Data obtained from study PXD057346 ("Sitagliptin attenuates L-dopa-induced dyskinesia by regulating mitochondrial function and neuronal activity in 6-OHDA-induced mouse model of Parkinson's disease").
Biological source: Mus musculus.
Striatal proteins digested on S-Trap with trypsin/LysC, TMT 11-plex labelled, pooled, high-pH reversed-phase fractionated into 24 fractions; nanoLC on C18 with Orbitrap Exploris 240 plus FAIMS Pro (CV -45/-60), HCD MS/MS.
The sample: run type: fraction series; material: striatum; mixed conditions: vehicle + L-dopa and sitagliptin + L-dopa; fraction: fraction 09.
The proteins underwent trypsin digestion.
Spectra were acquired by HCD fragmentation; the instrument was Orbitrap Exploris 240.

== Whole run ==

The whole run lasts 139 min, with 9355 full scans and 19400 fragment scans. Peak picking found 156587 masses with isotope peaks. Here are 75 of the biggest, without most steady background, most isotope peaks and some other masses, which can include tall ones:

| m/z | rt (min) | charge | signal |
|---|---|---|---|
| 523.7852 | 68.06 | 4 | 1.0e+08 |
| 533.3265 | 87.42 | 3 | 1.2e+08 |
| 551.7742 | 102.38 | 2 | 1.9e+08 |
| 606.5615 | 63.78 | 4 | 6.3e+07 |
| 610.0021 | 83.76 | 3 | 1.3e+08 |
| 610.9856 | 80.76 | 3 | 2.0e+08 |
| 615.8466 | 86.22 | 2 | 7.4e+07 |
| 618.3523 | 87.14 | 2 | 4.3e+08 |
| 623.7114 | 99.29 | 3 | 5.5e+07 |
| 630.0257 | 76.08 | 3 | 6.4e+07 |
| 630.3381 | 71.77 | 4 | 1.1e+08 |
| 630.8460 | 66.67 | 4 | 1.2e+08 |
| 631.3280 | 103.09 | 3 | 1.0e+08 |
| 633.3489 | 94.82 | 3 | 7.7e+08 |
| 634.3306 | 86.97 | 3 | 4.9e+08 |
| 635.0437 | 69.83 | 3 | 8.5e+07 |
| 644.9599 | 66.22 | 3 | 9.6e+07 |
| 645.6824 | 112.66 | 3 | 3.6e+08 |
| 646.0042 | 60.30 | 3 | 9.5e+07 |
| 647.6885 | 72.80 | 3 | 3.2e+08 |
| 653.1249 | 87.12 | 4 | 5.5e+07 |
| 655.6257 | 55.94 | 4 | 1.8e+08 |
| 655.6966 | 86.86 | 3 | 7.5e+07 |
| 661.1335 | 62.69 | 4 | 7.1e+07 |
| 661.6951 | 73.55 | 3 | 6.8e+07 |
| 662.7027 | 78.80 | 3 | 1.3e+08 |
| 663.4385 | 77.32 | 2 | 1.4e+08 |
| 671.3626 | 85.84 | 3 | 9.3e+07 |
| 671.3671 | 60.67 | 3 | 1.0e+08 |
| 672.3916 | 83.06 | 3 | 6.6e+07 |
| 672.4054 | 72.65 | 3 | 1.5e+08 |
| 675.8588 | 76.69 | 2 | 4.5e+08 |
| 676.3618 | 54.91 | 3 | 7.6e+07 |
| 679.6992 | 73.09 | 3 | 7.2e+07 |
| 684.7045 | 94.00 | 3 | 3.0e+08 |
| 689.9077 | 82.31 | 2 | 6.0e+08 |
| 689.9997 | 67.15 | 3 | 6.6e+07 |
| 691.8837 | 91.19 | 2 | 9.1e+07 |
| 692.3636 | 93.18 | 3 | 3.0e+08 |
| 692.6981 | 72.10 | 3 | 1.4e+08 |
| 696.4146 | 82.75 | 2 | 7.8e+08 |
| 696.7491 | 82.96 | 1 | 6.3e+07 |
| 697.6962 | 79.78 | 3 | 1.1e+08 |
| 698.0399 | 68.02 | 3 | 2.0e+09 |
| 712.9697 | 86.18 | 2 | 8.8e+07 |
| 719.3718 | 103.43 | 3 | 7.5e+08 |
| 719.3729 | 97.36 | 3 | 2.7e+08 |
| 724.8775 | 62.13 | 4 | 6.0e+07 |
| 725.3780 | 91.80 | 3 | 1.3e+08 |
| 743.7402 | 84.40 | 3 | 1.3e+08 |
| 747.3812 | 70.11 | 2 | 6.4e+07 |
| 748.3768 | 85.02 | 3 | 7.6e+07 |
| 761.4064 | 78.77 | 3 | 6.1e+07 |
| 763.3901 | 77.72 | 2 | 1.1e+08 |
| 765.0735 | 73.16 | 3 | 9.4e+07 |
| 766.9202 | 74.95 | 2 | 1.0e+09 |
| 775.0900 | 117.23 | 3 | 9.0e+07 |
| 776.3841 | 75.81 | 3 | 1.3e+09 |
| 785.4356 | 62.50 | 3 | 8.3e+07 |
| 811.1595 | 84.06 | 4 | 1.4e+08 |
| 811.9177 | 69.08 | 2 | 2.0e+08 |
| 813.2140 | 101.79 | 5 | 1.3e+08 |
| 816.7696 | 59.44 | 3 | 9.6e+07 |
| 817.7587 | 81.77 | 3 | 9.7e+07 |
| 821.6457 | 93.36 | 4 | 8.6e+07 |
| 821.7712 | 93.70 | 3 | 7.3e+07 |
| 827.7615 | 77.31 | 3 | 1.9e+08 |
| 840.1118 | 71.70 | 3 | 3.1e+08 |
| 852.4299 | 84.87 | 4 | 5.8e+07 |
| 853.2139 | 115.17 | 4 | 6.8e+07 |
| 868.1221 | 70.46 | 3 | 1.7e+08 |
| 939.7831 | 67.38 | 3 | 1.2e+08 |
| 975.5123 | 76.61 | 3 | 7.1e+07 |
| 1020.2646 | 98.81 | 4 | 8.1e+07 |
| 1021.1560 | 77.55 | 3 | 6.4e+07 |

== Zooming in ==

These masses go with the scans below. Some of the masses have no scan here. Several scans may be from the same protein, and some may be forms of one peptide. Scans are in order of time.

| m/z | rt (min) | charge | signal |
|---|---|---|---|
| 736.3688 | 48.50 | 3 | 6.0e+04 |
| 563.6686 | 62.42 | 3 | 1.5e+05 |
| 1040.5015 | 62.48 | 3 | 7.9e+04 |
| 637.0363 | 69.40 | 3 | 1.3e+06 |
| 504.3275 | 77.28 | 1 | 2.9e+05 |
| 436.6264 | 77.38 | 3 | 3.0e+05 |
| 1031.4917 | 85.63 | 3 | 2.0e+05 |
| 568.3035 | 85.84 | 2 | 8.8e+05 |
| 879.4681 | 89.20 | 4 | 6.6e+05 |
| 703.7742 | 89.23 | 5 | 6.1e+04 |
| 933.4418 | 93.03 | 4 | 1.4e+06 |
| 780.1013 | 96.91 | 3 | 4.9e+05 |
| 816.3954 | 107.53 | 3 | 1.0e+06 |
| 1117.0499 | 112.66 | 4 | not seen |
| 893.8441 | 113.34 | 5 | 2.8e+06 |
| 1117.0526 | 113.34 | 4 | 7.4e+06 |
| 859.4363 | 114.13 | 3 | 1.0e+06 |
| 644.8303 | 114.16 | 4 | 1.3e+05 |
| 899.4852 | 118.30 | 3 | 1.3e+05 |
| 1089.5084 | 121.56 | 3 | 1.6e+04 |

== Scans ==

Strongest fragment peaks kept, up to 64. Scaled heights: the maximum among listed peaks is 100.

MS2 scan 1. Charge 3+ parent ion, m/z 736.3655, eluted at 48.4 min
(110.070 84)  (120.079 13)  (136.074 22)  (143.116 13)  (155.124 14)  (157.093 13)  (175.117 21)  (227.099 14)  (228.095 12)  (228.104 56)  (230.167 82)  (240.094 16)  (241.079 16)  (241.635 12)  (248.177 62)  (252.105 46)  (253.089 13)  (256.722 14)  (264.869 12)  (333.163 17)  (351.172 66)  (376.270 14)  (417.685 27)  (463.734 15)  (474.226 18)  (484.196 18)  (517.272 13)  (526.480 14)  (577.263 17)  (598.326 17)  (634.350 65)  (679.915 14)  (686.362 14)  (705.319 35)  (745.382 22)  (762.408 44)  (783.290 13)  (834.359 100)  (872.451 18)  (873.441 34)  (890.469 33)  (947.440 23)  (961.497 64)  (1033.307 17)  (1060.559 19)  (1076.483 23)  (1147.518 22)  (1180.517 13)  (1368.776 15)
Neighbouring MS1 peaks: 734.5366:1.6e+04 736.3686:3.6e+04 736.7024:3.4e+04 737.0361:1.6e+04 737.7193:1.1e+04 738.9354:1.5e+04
Assignment: NHVPEQELEAVAQQK[TMT6plex]EE
Estimated probability: 0.99
Alternative assignments: none
Source protein: Constitutive coactivator of PPAR-gamma-like protein 2 (Fam120c, Q8C3F2)
Peak assignments:
imm(H): 110.070
internal PE: 227.099
cleaved tag: 230.167
b2+: 252.105
b3-H2O+: 333.163
b3+: 351.172
b7++: 417.685
b8++: 474.226
internal PEQE: 484.196
b5+: 577.263
y3+: 634.350
b6+: 705.319
y4-NH3+: 745.382
y4+: 762.408
b7+: 834.359
y5-H2O+: 872.451
y5-NH3+: 873.441
y5+: 890.469
b8+: 947.440
y6+: 961.497
y7+: 1060.559
b9+: 1076.483
b10+: 1147.518

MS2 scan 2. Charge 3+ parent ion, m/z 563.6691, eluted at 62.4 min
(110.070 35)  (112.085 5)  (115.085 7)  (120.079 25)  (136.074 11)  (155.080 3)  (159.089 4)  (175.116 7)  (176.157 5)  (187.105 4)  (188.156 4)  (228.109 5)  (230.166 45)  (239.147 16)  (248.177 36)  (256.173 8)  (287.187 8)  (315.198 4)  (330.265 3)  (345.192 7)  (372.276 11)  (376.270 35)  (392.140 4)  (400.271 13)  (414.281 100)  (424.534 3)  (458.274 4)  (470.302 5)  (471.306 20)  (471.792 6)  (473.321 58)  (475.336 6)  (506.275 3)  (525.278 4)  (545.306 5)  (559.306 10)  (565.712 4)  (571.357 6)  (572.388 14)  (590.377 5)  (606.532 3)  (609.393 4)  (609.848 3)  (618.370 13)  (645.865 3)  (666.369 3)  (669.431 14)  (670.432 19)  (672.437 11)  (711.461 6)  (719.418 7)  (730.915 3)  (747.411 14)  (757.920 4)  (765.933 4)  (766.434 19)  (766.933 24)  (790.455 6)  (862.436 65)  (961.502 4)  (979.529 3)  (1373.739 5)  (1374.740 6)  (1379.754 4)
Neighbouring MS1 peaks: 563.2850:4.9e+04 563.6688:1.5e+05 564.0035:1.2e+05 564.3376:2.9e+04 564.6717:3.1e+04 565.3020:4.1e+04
Assignment: [TMT6plex]-GIAFEDVRVPK[TMT6plex]
Estimated probability: 0.99
Alternative assignments: none
Source protein: Medium-chain specific acyl-CoA dehydrogenase, mitochondrial (Acadm, P45952)
Peak assignments:
imm(R-NH3): 112.085
imm(F): 120.079
cleaved tag: 230.166
internal VR: 256.173
b1+: 287.187
a2+: 372.276
y1+: 376.270
internal FED: 392.140
b2+: 400.271
y5++: 414.281
b3+: 471.306
y6++: 471.792
y2+: 473.321
b8++: 559.306
y3+: 572.388
a4+: 590.377
y8++: 609.848
b4+: 618.370
y4-NH3+: 711.461
a5+: 719.418
b5+: 747.411
b6+: 862.436
b7+: 961.502

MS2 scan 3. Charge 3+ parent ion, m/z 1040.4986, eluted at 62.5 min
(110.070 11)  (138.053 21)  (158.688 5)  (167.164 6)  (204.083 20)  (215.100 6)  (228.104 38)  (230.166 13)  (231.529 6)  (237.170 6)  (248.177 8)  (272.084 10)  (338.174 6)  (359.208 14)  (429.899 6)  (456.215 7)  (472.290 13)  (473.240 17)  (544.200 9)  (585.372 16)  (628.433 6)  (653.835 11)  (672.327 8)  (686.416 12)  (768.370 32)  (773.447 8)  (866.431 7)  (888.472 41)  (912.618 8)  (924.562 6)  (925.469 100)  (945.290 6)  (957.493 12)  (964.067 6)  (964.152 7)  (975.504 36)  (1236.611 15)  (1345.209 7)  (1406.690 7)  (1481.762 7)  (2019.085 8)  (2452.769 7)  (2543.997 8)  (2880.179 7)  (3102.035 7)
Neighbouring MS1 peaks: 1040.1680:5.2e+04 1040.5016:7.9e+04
Assignment: [TMT6plex]-ELLTSDSPPHNDIM[Oxidation]SPVDPGVAQPNSR isolated at M+1
Estimated probability: 0.90
Alternative assignments: none
Source protein: Forkhead box protein O1 (Foxo1, Q9R1E0)
Peak assignments:
imm(H): 110.070
internal VD: 215.100
cleaved tag: 230.166
b1+: 359.208
y4-NH3+: 456.215
b2+: 472.290
y4+: 473.240
b3+: 585.372
b10++: 653.835
y6+: 672.327
b4+: 686.416
b12++: 768.370
b5+: 773.447
b6+: 888.472
y9+: 925.469
b7-H2O+: 957.493
b7+: 975.504
y12+: 1236.611

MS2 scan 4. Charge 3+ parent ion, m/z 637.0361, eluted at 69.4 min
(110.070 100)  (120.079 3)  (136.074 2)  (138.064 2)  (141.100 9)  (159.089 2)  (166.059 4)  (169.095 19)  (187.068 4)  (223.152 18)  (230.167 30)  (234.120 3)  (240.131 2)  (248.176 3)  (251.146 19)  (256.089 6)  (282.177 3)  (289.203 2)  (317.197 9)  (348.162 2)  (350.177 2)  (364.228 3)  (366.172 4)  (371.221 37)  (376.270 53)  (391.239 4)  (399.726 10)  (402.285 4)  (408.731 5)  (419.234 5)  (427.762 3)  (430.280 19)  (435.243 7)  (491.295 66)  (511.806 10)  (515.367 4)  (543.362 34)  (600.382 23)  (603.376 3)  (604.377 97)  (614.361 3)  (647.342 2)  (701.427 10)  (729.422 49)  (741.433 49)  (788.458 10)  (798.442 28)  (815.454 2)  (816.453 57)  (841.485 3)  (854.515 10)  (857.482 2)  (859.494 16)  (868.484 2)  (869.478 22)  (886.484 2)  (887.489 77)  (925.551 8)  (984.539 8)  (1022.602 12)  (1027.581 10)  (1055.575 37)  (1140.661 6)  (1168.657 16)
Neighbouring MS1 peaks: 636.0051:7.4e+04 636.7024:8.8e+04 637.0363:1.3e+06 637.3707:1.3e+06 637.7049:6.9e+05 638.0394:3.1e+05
Assignment: [TMT6plex]-SLLGESAPALHLN[Deamidated]K[TMT6plex]
Estimated probability: 0.99
Alternative assignments: none
Source protein: Arf-GAP domain and FG repeat-containing protein 1 (Agfg1, Q8K2K6)
Peak assignments:
imm(H): 110.070
internal AP-CO: 141.100
internal AP: 169.095
internal GE: 187.068
internal LH-CO: 223.152
cleaved tag: 230.167
internal APA: 240.131
internal LH: 251.146
internal PAL: 282.177
a1+: 289.203
b1+: 317.197
internal LHL: 364.228
internal HLN[Deamidated]: 366.172
y4++: 371.221
y1+: 376.270
a2+: 402.285
internal PALH: 419.234
y5++: 427.762
b2+: 430.280
y2+: 491.295
y7++: 511.806
a3+: 515.367
b3+: 543.362
b4+: 600.382
y3+: 604.377
internal PALHLN[Deamidated]: 647.342
a5+: 701.427
b5+: 729.422
y4+: 741.433
a6+: 788.458
b6-H2O+: 798.442
b6+: 816.453
y5+: 854.515
a7+: 859.494
b7-H2O+: 869.478
b7+: 887.489
y6+: 925.551
b8+: 984.539
y7+: 1022.602
a9+: 1027.581
b9+: 1055.575
a10+: 1140.661
b10+: 1168.657

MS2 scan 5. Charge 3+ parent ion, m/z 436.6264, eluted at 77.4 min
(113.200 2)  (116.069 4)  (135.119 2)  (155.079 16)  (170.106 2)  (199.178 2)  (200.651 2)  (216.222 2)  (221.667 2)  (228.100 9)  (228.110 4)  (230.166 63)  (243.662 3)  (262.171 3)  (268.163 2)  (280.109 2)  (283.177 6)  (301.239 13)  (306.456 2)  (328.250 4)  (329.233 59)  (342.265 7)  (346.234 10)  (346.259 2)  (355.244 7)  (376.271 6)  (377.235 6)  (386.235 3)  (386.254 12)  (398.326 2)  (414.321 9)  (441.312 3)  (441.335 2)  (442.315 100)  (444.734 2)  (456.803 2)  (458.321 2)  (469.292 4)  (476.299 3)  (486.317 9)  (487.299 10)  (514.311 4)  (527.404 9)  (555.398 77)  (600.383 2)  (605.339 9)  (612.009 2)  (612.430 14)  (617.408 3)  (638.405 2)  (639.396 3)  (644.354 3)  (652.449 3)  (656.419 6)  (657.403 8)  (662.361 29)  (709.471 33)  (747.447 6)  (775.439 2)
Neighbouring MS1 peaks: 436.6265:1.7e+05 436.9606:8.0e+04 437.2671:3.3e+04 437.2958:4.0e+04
Assignment: unidentified

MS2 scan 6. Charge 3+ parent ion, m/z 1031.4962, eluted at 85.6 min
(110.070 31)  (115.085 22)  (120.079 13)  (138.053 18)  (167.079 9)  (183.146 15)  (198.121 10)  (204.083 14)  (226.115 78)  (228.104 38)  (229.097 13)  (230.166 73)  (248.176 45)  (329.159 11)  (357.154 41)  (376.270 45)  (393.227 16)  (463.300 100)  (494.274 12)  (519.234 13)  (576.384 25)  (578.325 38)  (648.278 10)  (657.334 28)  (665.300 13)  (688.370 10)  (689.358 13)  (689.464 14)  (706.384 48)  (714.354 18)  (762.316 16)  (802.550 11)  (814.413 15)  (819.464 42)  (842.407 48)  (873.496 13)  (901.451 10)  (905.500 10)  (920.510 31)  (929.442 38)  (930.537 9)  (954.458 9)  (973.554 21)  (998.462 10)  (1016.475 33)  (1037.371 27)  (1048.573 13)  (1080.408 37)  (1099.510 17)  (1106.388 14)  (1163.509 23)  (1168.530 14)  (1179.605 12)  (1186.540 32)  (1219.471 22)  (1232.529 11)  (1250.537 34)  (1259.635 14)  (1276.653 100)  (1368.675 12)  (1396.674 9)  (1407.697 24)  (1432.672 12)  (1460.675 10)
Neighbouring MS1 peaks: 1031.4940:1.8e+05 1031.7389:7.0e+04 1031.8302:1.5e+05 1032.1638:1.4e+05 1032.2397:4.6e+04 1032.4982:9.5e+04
Assignment: [TMT6plex]-YTYGQSSM[Oxidation]SPLPQMPMQTLQDSK[TMT6plex]
Estimated probability: 0.99
Alternative assignments: none
Source protein: Forkhead box protein O1 (Foxo1, Q9R1E0)
Peak assignments:
internal PQ-CO: 198.121
internal PQ: 226.115
internal MP: 229.097
cleaved tag: 230.166
internal PQM: 357.154
y1+: 376.270
b1+: 393.227
y2+: 463.300
b2+: 494.274
y3+: 578.325
b3+: 657.334
y4-H2O+: 688.370
y4-NH3+: 689.358
y4+: 706.384
b4+: 714.354
a5+: 814.413
y5+: 819.464
b5+: 842.407
a6+: 901.451
y6+: 920.510
b6+: 929.442
b7-H2O+: 998.462
b7+: 1016.475
y7+: 1048.573
b8-CH4SO+: 1099.510
b8+: 1163.509
y8+: 1179.605
b9-CH4SO+: 1186.540
b9-H2O+: 1232.529
b9+: 1250.537
y9-NH3+: 1259.635
y9+: 1276.653
b11-CH4SO+: 1396.674
y10+: 1407.697
a11+: 1432.672
b11+: 1460.675

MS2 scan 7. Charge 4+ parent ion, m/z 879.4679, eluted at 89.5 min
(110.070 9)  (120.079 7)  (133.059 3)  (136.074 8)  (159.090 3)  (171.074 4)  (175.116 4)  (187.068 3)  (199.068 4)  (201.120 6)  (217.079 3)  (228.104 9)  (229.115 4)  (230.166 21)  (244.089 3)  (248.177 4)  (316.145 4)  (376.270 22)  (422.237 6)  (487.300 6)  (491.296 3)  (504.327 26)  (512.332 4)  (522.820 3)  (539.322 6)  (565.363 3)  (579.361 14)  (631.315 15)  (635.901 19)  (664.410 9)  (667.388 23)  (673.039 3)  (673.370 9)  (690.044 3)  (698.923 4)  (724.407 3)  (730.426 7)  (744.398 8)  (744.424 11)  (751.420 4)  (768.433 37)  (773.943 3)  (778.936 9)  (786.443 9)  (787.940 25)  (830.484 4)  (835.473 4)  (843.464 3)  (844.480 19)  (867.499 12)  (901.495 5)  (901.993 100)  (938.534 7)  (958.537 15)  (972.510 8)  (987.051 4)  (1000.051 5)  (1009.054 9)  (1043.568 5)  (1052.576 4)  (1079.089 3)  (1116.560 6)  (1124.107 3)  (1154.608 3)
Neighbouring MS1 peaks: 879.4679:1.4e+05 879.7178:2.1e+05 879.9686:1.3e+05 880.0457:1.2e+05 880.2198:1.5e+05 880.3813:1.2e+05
Assignment: [TMT6plex]-ALEK[TMT6plex]GSLLGC[Carbamidomethyl]SIDITSAADSEAVTYQK[TMT6plex]
Estimated probability: 0.99
Alternative assignments: none
Source protein: Calpain-2 catalytic subunit (Capn2, O08529)
Peak assignments:
imm(Y): 136.074
internal AD: 187.068
internal SE-H2O: 199.068
internal SL: 201.120
internal SE: 217.079
internal ID: 229.115
cleaved tag: 230.166
internal SID: 316.145
y1+: 376.270
y2-NH3+: 487.300
y2+: 504.327
b6++: 522.820
b7++: 579.361
b8++: 635.901
b9++: 664.410
y3+: 667.388
b10++: 744.424
y4+: 768.433
b11-H2O++: 778.936
b11++: 787.940
b12-H2O++: 835.473
b12++: 844.480
y5+: 867.499
b13++: 901.993
y6+: 938.534
b14++: 958.537
b15-H2O++: 1000.051
b15++: 1009.054
b16-H2O++: 1043.568
b16++: 1052.576
b17-H2O++: 1079.089
y8+: 1154.608

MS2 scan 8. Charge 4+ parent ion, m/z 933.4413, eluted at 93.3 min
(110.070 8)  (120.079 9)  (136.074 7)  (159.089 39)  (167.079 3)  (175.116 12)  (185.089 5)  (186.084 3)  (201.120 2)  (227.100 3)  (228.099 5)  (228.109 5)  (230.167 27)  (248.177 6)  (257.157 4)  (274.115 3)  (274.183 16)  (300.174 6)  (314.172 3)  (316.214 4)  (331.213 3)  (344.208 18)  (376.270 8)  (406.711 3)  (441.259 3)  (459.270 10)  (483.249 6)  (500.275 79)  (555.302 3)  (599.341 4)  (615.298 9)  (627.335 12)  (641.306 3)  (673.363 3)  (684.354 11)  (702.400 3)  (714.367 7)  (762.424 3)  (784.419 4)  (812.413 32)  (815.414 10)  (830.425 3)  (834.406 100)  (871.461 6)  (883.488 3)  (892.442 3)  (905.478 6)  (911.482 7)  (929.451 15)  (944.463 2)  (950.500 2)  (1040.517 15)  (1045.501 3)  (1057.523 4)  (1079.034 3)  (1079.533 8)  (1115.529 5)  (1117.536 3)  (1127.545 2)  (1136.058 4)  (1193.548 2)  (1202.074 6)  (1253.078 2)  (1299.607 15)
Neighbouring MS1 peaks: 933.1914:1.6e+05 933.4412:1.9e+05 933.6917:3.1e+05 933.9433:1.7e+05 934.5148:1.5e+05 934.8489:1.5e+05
Assignment: [TMT6plex]-NPWGQVEWTGK[TMT6plex]WNDNC[Carbamidomethyl]PSWNTVDPEVR isolated at M+1
Estimated probability: 0.95
Alternative assignments: none
Source protein: Calpain-2 catalytic subunit (Capn2, O08529)
Peak assignments:
imm(W): 159.089
internal PS-H2O: 167.079
y1+: 175.116
internal PS: 185.089
internal GQ: 186.084
internal TV: 201.120
internal PE: 227.100
cleaved tag: 230.167
y2-NH3+: 257.157
internal SW: 274.115
y2+: 274.183
a1+: 316.214
b1+: 344.208
b2+: 441.259
y4-NH3+: 483.249
y4+: 500.275
a3+: 599.341
y5+: 615.298
b3+: 627.335
y11-H2O++: 641.306
b4+: 684.354
internal WTGK[TMT6plex]: 702.400
y6+: 714.367
a5+: 784.419
b5+: 812.413
y7+: 815.414
b11++: 871.461
a6+: 883.488
b6+: 911.482
y8+: 929.451
b7+: 1040.517
b14++: 1079.034
b14++ isotope: 1079.533
y9+: 1115.529
b15-NH3++: 1127.545
b15++: 1136.058
y18-NH3++: 1193.548
b18-NH3++: 1299.607

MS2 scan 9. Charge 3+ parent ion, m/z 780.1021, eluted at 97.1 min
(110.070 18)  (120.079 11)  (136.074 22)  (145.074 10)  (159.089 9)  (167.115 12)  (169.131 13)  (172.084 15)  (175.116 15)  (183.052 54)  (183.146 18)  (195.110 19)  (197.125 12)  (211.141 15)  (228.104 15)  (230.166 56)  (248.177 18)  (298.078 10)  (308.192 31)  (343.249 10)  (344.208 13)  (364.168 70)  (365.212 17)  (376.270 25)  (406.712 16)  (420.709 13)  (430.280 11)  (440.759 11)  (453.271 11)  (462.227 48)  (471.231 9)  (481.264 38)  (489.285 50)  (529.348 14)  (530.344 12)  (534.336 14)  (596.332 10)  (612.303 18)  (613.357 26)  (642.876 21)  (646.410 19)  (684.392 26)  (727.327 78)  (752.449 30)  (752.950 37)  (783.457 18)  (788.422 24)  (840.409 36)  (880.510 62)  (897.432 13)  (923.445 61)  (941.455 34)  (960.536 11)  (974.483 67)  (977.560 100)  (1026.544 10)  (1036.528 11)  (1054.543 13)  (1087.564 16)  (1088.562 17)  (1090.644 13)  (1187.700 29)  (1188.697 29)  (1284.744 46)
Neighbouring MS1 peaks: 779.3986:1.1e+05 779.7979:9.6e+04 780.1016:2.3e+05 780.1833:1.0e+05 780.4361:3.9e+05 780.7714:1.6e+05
Assignment: [TMT6plex]-NHMDITIPPLPPVAPEVLR
Estimated probability: 0.99
Alternative assignments: none
Source protein: Constitutive coactivator of PPAR-gamma-like protein 2 (Fam120c, Q8C3F2)
Peak assignments:
imm(H): 110.070
internal PP-CO: 167.115
internal PV-CO: 169.131
y1+: 175.116
internal IP-CO: 183.146
internal PP: 195.110
internal PV: 197.125
internal IP: 211.141
cleaved tag: 230.166
internal IPP: 308.192
b1+: 344.208
b4++: 364.168
internal PPVA: 365.212
b5++: 420.709
y8++: 440.759
a2+: 453.271
b6-H2O++: 462.227
b6++: 471.231
b2+: 481.264
y9++: 489.285
y5-NH3+: 596.332
b3+: 612.303
y5+: 613.357
y12++: 642.876
y6+: 684.392
b4+: 727.327
y7+: 783.457
b5+: 840.409
y8+: 880.510
b6-H2O+: 923.445
b6+: 941.455
y9-NH3+: 960.536
y9+: 977.560
a7+: 1026.544
b7-H2O+: 1036.528
b7+: 1054.543
y10+: 1090.644
y11+: 1187.700
y11+ isotope: 1188.697
y12+: 1284.744

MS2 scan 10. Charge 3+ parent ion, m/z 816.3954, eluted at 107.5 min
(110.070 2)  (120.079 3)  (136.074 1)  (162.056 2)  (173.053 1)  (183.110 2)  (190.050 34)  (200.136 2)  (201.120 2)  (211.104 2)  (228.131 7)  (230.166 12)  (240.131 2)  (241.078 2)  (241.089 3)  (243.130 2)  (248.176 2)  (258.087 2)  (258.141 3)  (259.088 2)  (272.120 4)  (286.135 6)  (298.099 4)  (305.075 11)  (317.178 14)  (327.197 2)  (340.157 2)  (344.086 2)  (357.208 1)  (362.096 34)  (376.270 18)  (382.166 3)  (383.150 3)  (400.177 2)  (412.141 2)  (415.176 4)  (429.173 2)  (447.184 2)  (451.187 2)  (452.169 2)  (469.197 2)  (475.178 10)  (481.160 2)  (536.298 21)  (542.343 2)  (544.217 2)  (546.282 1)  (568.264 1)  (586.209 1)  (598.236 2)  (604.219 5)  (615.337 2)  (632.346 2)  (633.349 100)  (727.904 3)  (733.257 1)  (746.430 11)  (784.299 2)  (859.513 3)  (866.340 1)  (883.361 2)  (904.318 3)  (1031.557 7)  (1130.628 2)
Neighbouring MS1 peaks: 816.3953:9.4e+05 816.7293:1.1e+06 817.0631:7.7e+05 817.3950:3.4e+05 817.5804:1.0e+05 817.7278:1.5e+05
Assignment: [Acetyl]-M[Oxidation]DGLEENGSVVQVGDLLPC[Carbamidomethyl]K[TMT6plex]
Estimated probability: 0.99
Alternative assignments: none
Source protein: Zinc finger C2HC domain-containing protein 1A (Zc2hc1a, Q8BJH1)
Peak assignments:
a1+: 162.056
internal DG: 173.053
b1+: 190.050
internal VQ-CO: 200.136
internal VQ: 228.131
cleaved tag: 230.166
b2-CH4SO+: 241.078
internal LE: 243.130
internal PC[Carbamidomethyl]: 258.087
internal EE: 259.088
internal VGD: 272.120
internal DGL: 286.135
b3-CH4SO+: 298.099
b2+: 305.075
y3++: 317.178
internal VVQ: 327.197
b3-H2O+: 344.086
b3+: 362.096
y1+: 376.270
internal QVGD: 400.177
internal DGLE: 415.176
a4+: 447.184
b4+: 475.178
y2+: 536.298
b5-H2O+: 586.209
b5+: 604.219
y3-H2O+: 615.337
y3+: 633.349
b6+: 733.257
y4+: 746.430
y5+: 859.513
b8+: 904.318
y7+: 1031.557
y8+: 1130.628

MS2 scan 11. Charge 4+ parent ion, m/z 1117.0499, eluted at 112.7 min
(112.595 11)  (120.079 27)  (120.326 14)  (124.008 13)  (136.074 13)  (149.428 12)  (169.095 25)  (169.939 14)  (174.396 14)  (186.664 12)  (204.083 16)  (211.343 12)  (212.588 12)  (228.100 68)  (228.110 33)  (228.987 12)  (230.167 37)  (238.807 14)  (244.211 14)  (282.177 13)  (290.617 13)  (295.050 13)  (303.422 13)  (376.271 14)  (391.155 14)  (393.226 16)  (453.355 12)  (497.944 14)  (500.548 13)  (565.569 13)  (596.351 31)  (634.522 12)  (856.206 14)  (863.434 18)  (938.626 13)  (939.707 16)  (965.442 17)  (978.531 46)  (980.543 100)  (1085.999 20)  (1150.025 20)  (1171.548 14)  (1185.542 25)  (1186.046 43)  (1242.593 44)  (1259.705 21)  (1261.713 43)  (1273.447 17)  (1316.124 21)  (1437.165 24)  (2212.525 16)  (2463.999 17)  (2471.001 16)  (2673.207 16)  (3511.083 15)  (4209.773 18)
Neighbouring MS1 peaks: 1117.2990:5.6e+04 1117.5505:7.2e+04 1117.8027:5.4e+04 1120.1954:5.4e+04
Assignment: [TMT6plex]-YLNQDYETLRNEC[Carbamidomethyl]LEAGALFQDPSFPALPSSLGYK[TMT6plex]
Estimated probability: 0.60
Alternative assignments: other [0.40]
Source protein: Calpain-2 catalytic subunit (Capn2, O08529), if the peptide is right
Peak assignments:
imm(F): 120.079
imm(Y): 136.074
cleaved tag: 230.167
internal PAL: 282.177
y1+: 376.271
internal FQD: 391.155
b1+: 393.226
y3+: 596.351
b5+: 863.434
y7+: 980.543
b15++: 1085.999
b17++: 1150.025
b18++: 1185.542
b18++ isotope: 1186.046
y10+: 1261.713
b22++: 1437.165

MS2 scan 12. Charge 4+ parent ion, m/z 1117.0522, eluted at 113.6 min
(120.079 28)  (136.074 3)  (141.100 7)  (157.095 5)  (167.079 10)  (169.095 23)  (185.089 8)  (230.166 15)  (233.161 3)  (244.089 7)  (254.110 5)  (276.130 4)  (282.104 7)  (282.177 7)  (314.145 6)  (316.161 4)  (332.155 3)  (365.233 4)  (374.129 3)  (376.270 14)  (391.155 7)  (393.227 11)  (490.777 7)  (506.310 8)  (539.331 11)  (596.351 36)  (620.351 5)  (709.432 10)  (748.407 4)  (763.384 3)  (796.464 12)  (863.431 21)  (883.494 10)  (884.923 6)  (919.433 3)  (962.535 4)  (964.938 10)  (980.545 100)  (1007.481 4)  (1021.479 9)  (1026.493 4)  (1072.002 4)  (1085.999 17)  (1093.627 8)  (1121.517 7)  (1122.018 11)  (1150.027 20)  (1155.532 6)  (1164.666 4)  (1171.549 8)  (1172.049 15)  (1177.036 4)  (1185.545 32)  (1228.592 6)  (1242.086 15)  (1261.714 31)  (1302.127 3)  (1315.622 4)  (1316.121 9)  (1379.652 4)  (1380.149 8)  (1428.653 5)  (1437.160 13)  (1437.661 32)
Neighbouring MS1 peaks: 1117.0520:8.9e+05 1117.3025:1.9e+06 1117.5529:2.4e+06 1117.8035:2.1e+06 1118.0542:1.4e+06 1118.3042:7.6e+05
Assignment: [TMT6plex]-YLNQDYETLRNEC[Carbamidomethyl]LEAGALFQDPSFPALPSSLGYK[TMT6plex]
Estimated probability: 0.99
Alternative assignments: none
Source protein: Calpain-2 catalytic subunit (Capn2, O08529)
Peak assignments:
imm(F): 120.079
imm(Y): 136.074
internal PA-CO: 141.100
internal PS-CO: 157.095
internal PS-H2O: 167.079
internal PA: 169.095
internal PS: 185.089
cleaved tag: 230.166
internal QD: 244.089
internal FQ: 276.130
internal PAL: 282.177
internal PSF-H2O: 314.145
internal FPA: 316.161
internal PSF: 332.155
a1+: 365.233
y1+: 376.270
internal FQD: 391.155
b1+: 393.227
y7++: 490.777
b2+: 506.310
y2+: 539.331
y3+: 596.351
b3+: 620.351
y4+: 709.432
b4+: 748.407
b10++: 763.384
y5+: 796.464
b5+: 863.431
y6+: 883.494
b12++: 884.923
y7-H2O+: 962.535
b13++: 964.938
y7+: 980.545
b14++: 1021.479
b6+: 1026.493
b15++: 1085.999
y8+: 1093.627
b16++: 1121.517
b16++ isotope: 1122.018
b17++: 1150.027
b7+: 1155.532
y9+: 1164.666
b18-NH3++: 1177.036
b18++: 1185.545
b19++: 1242.086
y10+: 1261.714
b20++: 1315.622
b20++ isotope: 1316.121
b21++: 1379.652
b21++ isotope: 1380.149
b22-NH3++: 1428.653
b22++: 1437.160
b22++ isotope: 1437.661

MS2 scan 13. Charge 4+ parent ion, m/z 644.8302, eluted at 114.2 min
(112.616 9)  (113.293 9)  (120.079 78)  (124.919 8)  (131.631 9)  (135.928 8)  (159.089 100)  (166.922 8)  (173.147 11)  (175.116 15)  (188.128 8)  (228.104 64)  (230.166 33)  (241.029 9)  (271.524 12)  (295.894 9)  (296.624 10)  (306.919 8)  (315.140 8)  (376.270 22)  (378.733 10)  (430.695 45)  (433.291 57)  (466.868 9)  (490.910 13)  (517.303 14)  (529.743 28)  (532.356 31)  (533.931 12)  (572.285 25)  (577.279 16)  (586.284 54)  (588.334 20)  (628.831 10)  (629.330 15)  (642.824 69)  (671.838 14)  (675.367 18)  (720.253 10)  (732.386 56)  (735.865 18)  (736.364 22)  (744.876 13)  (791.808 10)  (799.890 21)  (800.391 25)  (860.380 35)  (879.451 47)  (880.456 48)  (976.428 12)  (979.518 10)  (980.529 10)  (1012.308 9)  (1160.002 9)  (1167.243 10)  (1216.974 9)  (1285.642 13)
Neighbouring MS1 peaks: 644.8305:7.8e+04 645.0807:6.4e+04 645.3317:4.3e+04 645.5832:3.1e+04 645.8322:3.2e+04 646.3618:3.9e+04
Assignment: [TMT6plex]-N[Deamidated]RDEDPTLLWQVFGSATGLAR
Estimated probability: 0.95
Alternative assignments: none
Source protein: Voltage-dependent calcium channel subunit alpha-2/delta-1 (Cacna2d1, O08532)
Peak assignments:
imm(F): 120.079
imm(W): 159.089
y1+: 175.116
cleaved tag: 230.166
internal WQ: 315.140
b5++: 430.695
y5+: 517.303
b7++: 529.743
b8-H2O++: 577.279
b8++: 586.284
y6+: 588.334
b9++: 642.824
y7+: 675.367
y8+: 732.386
b10++: 735.865
b10++ isotope: 736.364
b11++: 799.890
b11++ isotope: 800.391
b5+: 860.380
y9+: 879.451
y9+ isotope: 880.456

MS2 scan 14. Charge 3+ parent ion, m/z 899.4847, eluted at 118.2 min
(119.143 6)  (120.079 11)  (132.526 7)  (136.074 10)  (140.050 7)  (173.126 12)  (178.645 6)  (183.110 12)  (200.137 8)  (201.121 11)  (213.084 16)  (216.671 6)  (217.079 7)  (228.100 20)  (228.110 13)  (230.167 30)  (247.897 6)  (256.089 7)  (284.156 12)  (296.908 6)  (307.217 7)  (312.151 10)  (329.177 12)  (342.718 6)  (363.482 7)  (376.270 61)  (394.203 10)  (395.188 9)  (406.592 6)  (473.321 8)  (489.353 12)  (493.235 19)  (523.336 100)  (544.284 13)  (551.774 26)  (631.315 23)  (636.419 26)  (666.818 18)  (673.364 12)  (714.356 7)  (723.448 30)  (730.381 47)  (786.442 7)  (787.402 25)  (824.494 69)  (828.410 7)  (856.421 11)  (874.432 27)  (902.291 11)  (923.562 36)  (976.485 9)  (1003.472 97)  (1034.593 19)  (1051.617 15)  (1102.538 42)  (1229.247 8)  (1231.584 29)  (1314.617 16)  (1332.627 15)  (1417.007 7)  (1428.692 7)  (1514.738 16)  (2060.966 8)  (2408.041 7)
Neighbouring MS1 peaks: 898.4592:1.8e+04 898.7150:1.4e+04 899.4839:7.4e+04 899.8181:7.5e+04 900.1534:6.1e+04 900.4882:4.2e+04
Assignment: [TMT6plex]-GQESVGSEVETLSIQVTSLFK[TMT6plex]
Estimated probability: 0.99
Alternative assignments: none
Source protein: Optineurin (Optn, Q8K3K8)
Peak assignments:
imm(F): 120.079
internal LS-CO: 173.126
internal LS-H2O: 183.110
internal LS: 201.121
internal ES: 217.079
cleaved tag: 230.167
internal SIQ: 329.177
y1+: 376.270
y2+: 523.336
b3+: 544.284
b4+: 631.315
y3+: 636.419
y4+: 723.448
b5+: 730.381
b6+: 787.402
y5+: 824.494
b7-H2O+: 856.421
b7+: 874.432
y6+: 923.562
b8+: 1003.472
y7-NH3+: 1034.593
y7+: 1051.617
b9+: 1102.538
b10+: 1231.584
b11-H2O+: 1314.617
b11+: 1332.627
b12-NH3+: 1428.692
b13-H2O+: 1514.738

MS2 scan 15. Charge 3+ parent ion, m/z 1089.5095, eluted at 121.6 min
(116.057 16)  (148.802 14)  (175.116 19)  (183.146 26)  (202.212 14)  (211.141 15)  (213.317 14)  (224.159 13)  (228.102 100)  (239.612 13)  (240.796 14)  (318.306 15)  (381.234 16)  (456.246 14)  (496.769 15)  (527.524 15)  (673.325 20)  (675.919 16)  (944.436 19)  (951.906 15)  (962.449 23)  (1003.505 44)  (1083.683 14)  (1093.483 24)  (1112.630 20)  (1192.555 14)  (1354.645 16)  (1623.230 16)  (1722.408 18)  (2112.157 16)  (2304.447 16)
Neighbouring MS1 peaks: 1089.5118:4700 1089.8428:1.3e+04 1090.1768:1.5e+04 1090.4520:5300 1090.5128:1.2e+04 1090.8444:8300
Assignment: [TMT6plex]-NEAETTSMVSMPLYAVM[Oxidation]YPVFNELER
Estimated probability: 0.35
Alternative assignments: [TMT6plex]-NEAETTSMVSM[Oxidation]PLYAVMYPVFNELER [0.25]; other [0.40]
The site of the modification is ambiguous.
Source protein: Programmed cell death protein 10 (Pdcd10, Q8VE70), if the peptide is right
Peak assignments under the best match:
y1+: 175.116
b4+: 673.325
b7-H2O+: 944.436
b7+: 962.449
y8+: 1003.505
b8+: 1093.483
b9+: 1192.555

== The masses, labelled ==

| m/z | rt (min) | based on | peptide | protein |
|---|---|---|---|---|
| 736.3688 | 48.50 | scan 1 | NHVPEQELEAVAQQK[TMT6plex]EE | Fam120c |
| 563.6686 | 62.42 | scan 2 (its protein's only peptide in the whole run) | [TMT6plex]-GIAFEDVRVPK[TMT6plex] | Acadm (rests on one peptide) |
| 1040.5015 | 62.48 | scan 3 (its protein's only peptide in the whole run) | [TMT6plex]-ELLTSDSPPHNDIM[Oxidation]SPVDPGVAQPNSR isolated at M+1 | Foxo1 (rests on one peptide) |
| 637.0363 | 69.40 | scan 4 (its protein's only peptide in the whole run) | [TMT6plex]-SLLGESAPALHLN[Deamidated]K[TMT6plex] | Agfg1 (rests on one peptide) |
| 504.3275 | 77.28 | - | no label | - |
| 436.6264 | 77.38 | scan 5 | no label | - |
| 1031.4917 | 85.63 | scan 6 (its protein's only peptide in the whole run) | [TMT6plex]-YTYGQSSM[Oxidation]SPLPQMPMQTLQDSK[TMT6plex] | Foxo1 (rests on one peptide) |
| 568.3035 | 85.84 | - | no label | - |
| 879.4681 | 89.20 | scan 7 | [TMT6plex]-ALEK[TMT6plex]GSLLGC[Carbamidomethyl]SIDITSAADSEAVTYQK[TMT6plex] | Capn2 |
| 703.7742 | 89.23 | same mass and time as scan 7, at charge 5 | [TMT6plex]-ALEK[TMT6plex]GSLLGC[Carbamidomethyl]SIDITSAADSEAVTYQK[TMT6plex] | Capn2 |
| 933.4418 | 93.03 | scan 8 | [TMT6plex]-NPWGQVEWTGK[TMT6plex]WNDNC[Carbamidomethyl]PSWNTVDPEVR isolated at M+1 | Capn2 |
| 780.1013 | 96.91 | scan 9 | [TMT6plex]-NHMDITIPPLPPVAPEVLR | Fam120c |
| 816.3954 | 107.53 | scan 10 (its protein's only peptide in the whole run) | [Acetyl]-M[Oxidation]DGLEENGSVVQVGDLLPC[Carbamidomethyl]K[TMT6plex] | Zc2hc1a (rests on one peptide) |
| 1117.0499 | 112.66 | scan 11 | [TMT6plex]-YLNQDYETLRNEC[Carbamidomethyl]LEAGALFQDPSFPALPSSLGYK[TMT6plex] (uncertain) | Capn2, if the peptide is right |
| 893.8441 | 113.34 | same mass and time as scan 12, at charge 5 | [TMT6plex]-YLNQDYETLRNEC[Carbamidomethyl]LEAGALFQDPSFPALPSSLGYK[TMT6plex] | Capn2 |
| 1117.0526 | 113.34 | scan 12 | [TMT6plex]-YLNQDYETLRNEC[Carbamidomethyl]LEAGALFQDPSFPALPSSLGYK[TMT6plex] | Capn2 |
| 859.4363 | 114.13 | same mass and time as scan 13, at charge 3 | [TMT6plex]-N[Deamidated]RDEDPTLLWQVFGSATGLAR | Cacna2d1 |
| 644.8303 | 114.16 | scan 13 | [TMT6plex]-N[Deamidated]RDEDPTLLWQVFGSATGLAR | Cacna2d1 |
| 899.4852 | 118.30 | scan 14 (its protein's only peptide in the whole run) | [TMT6plex]-GQESVGSEVETLSIQVTSLFK[TMT6plex] | Optn (rests on one peptide) |
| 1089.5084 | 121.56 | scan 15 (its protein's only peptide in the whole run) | [TMT6plex]-NEAETTSMVSMPLYAVM[Oxidation]YPVFNELER (only a guess) | Pdcd10, if the peptide is right (rests on one peptide) |

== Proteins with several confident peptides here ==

- Scans 1 and 9: 2 peptides of Constitutive coactivator of PPAR-gamma-like protein 2 (Fam120c, Q8C3F2). These scans cover residues 586-604 and 1075-1091 of its 1091 residues.
- Scans 3 and 6: 2 peptides of Forkhead box protein O1 (Foxo1, Q9R1E0). These scans cover residues 421-443 and 461-487 of its 652 residues.
- Scans 7, 8 and 12: 3 peptides of Calpain-2 catalytic subunit (Capn2, O08529). These scans cover residues 27-61, 231-257 and 286-312 of its 700 residues. Scan 11 may belong here too.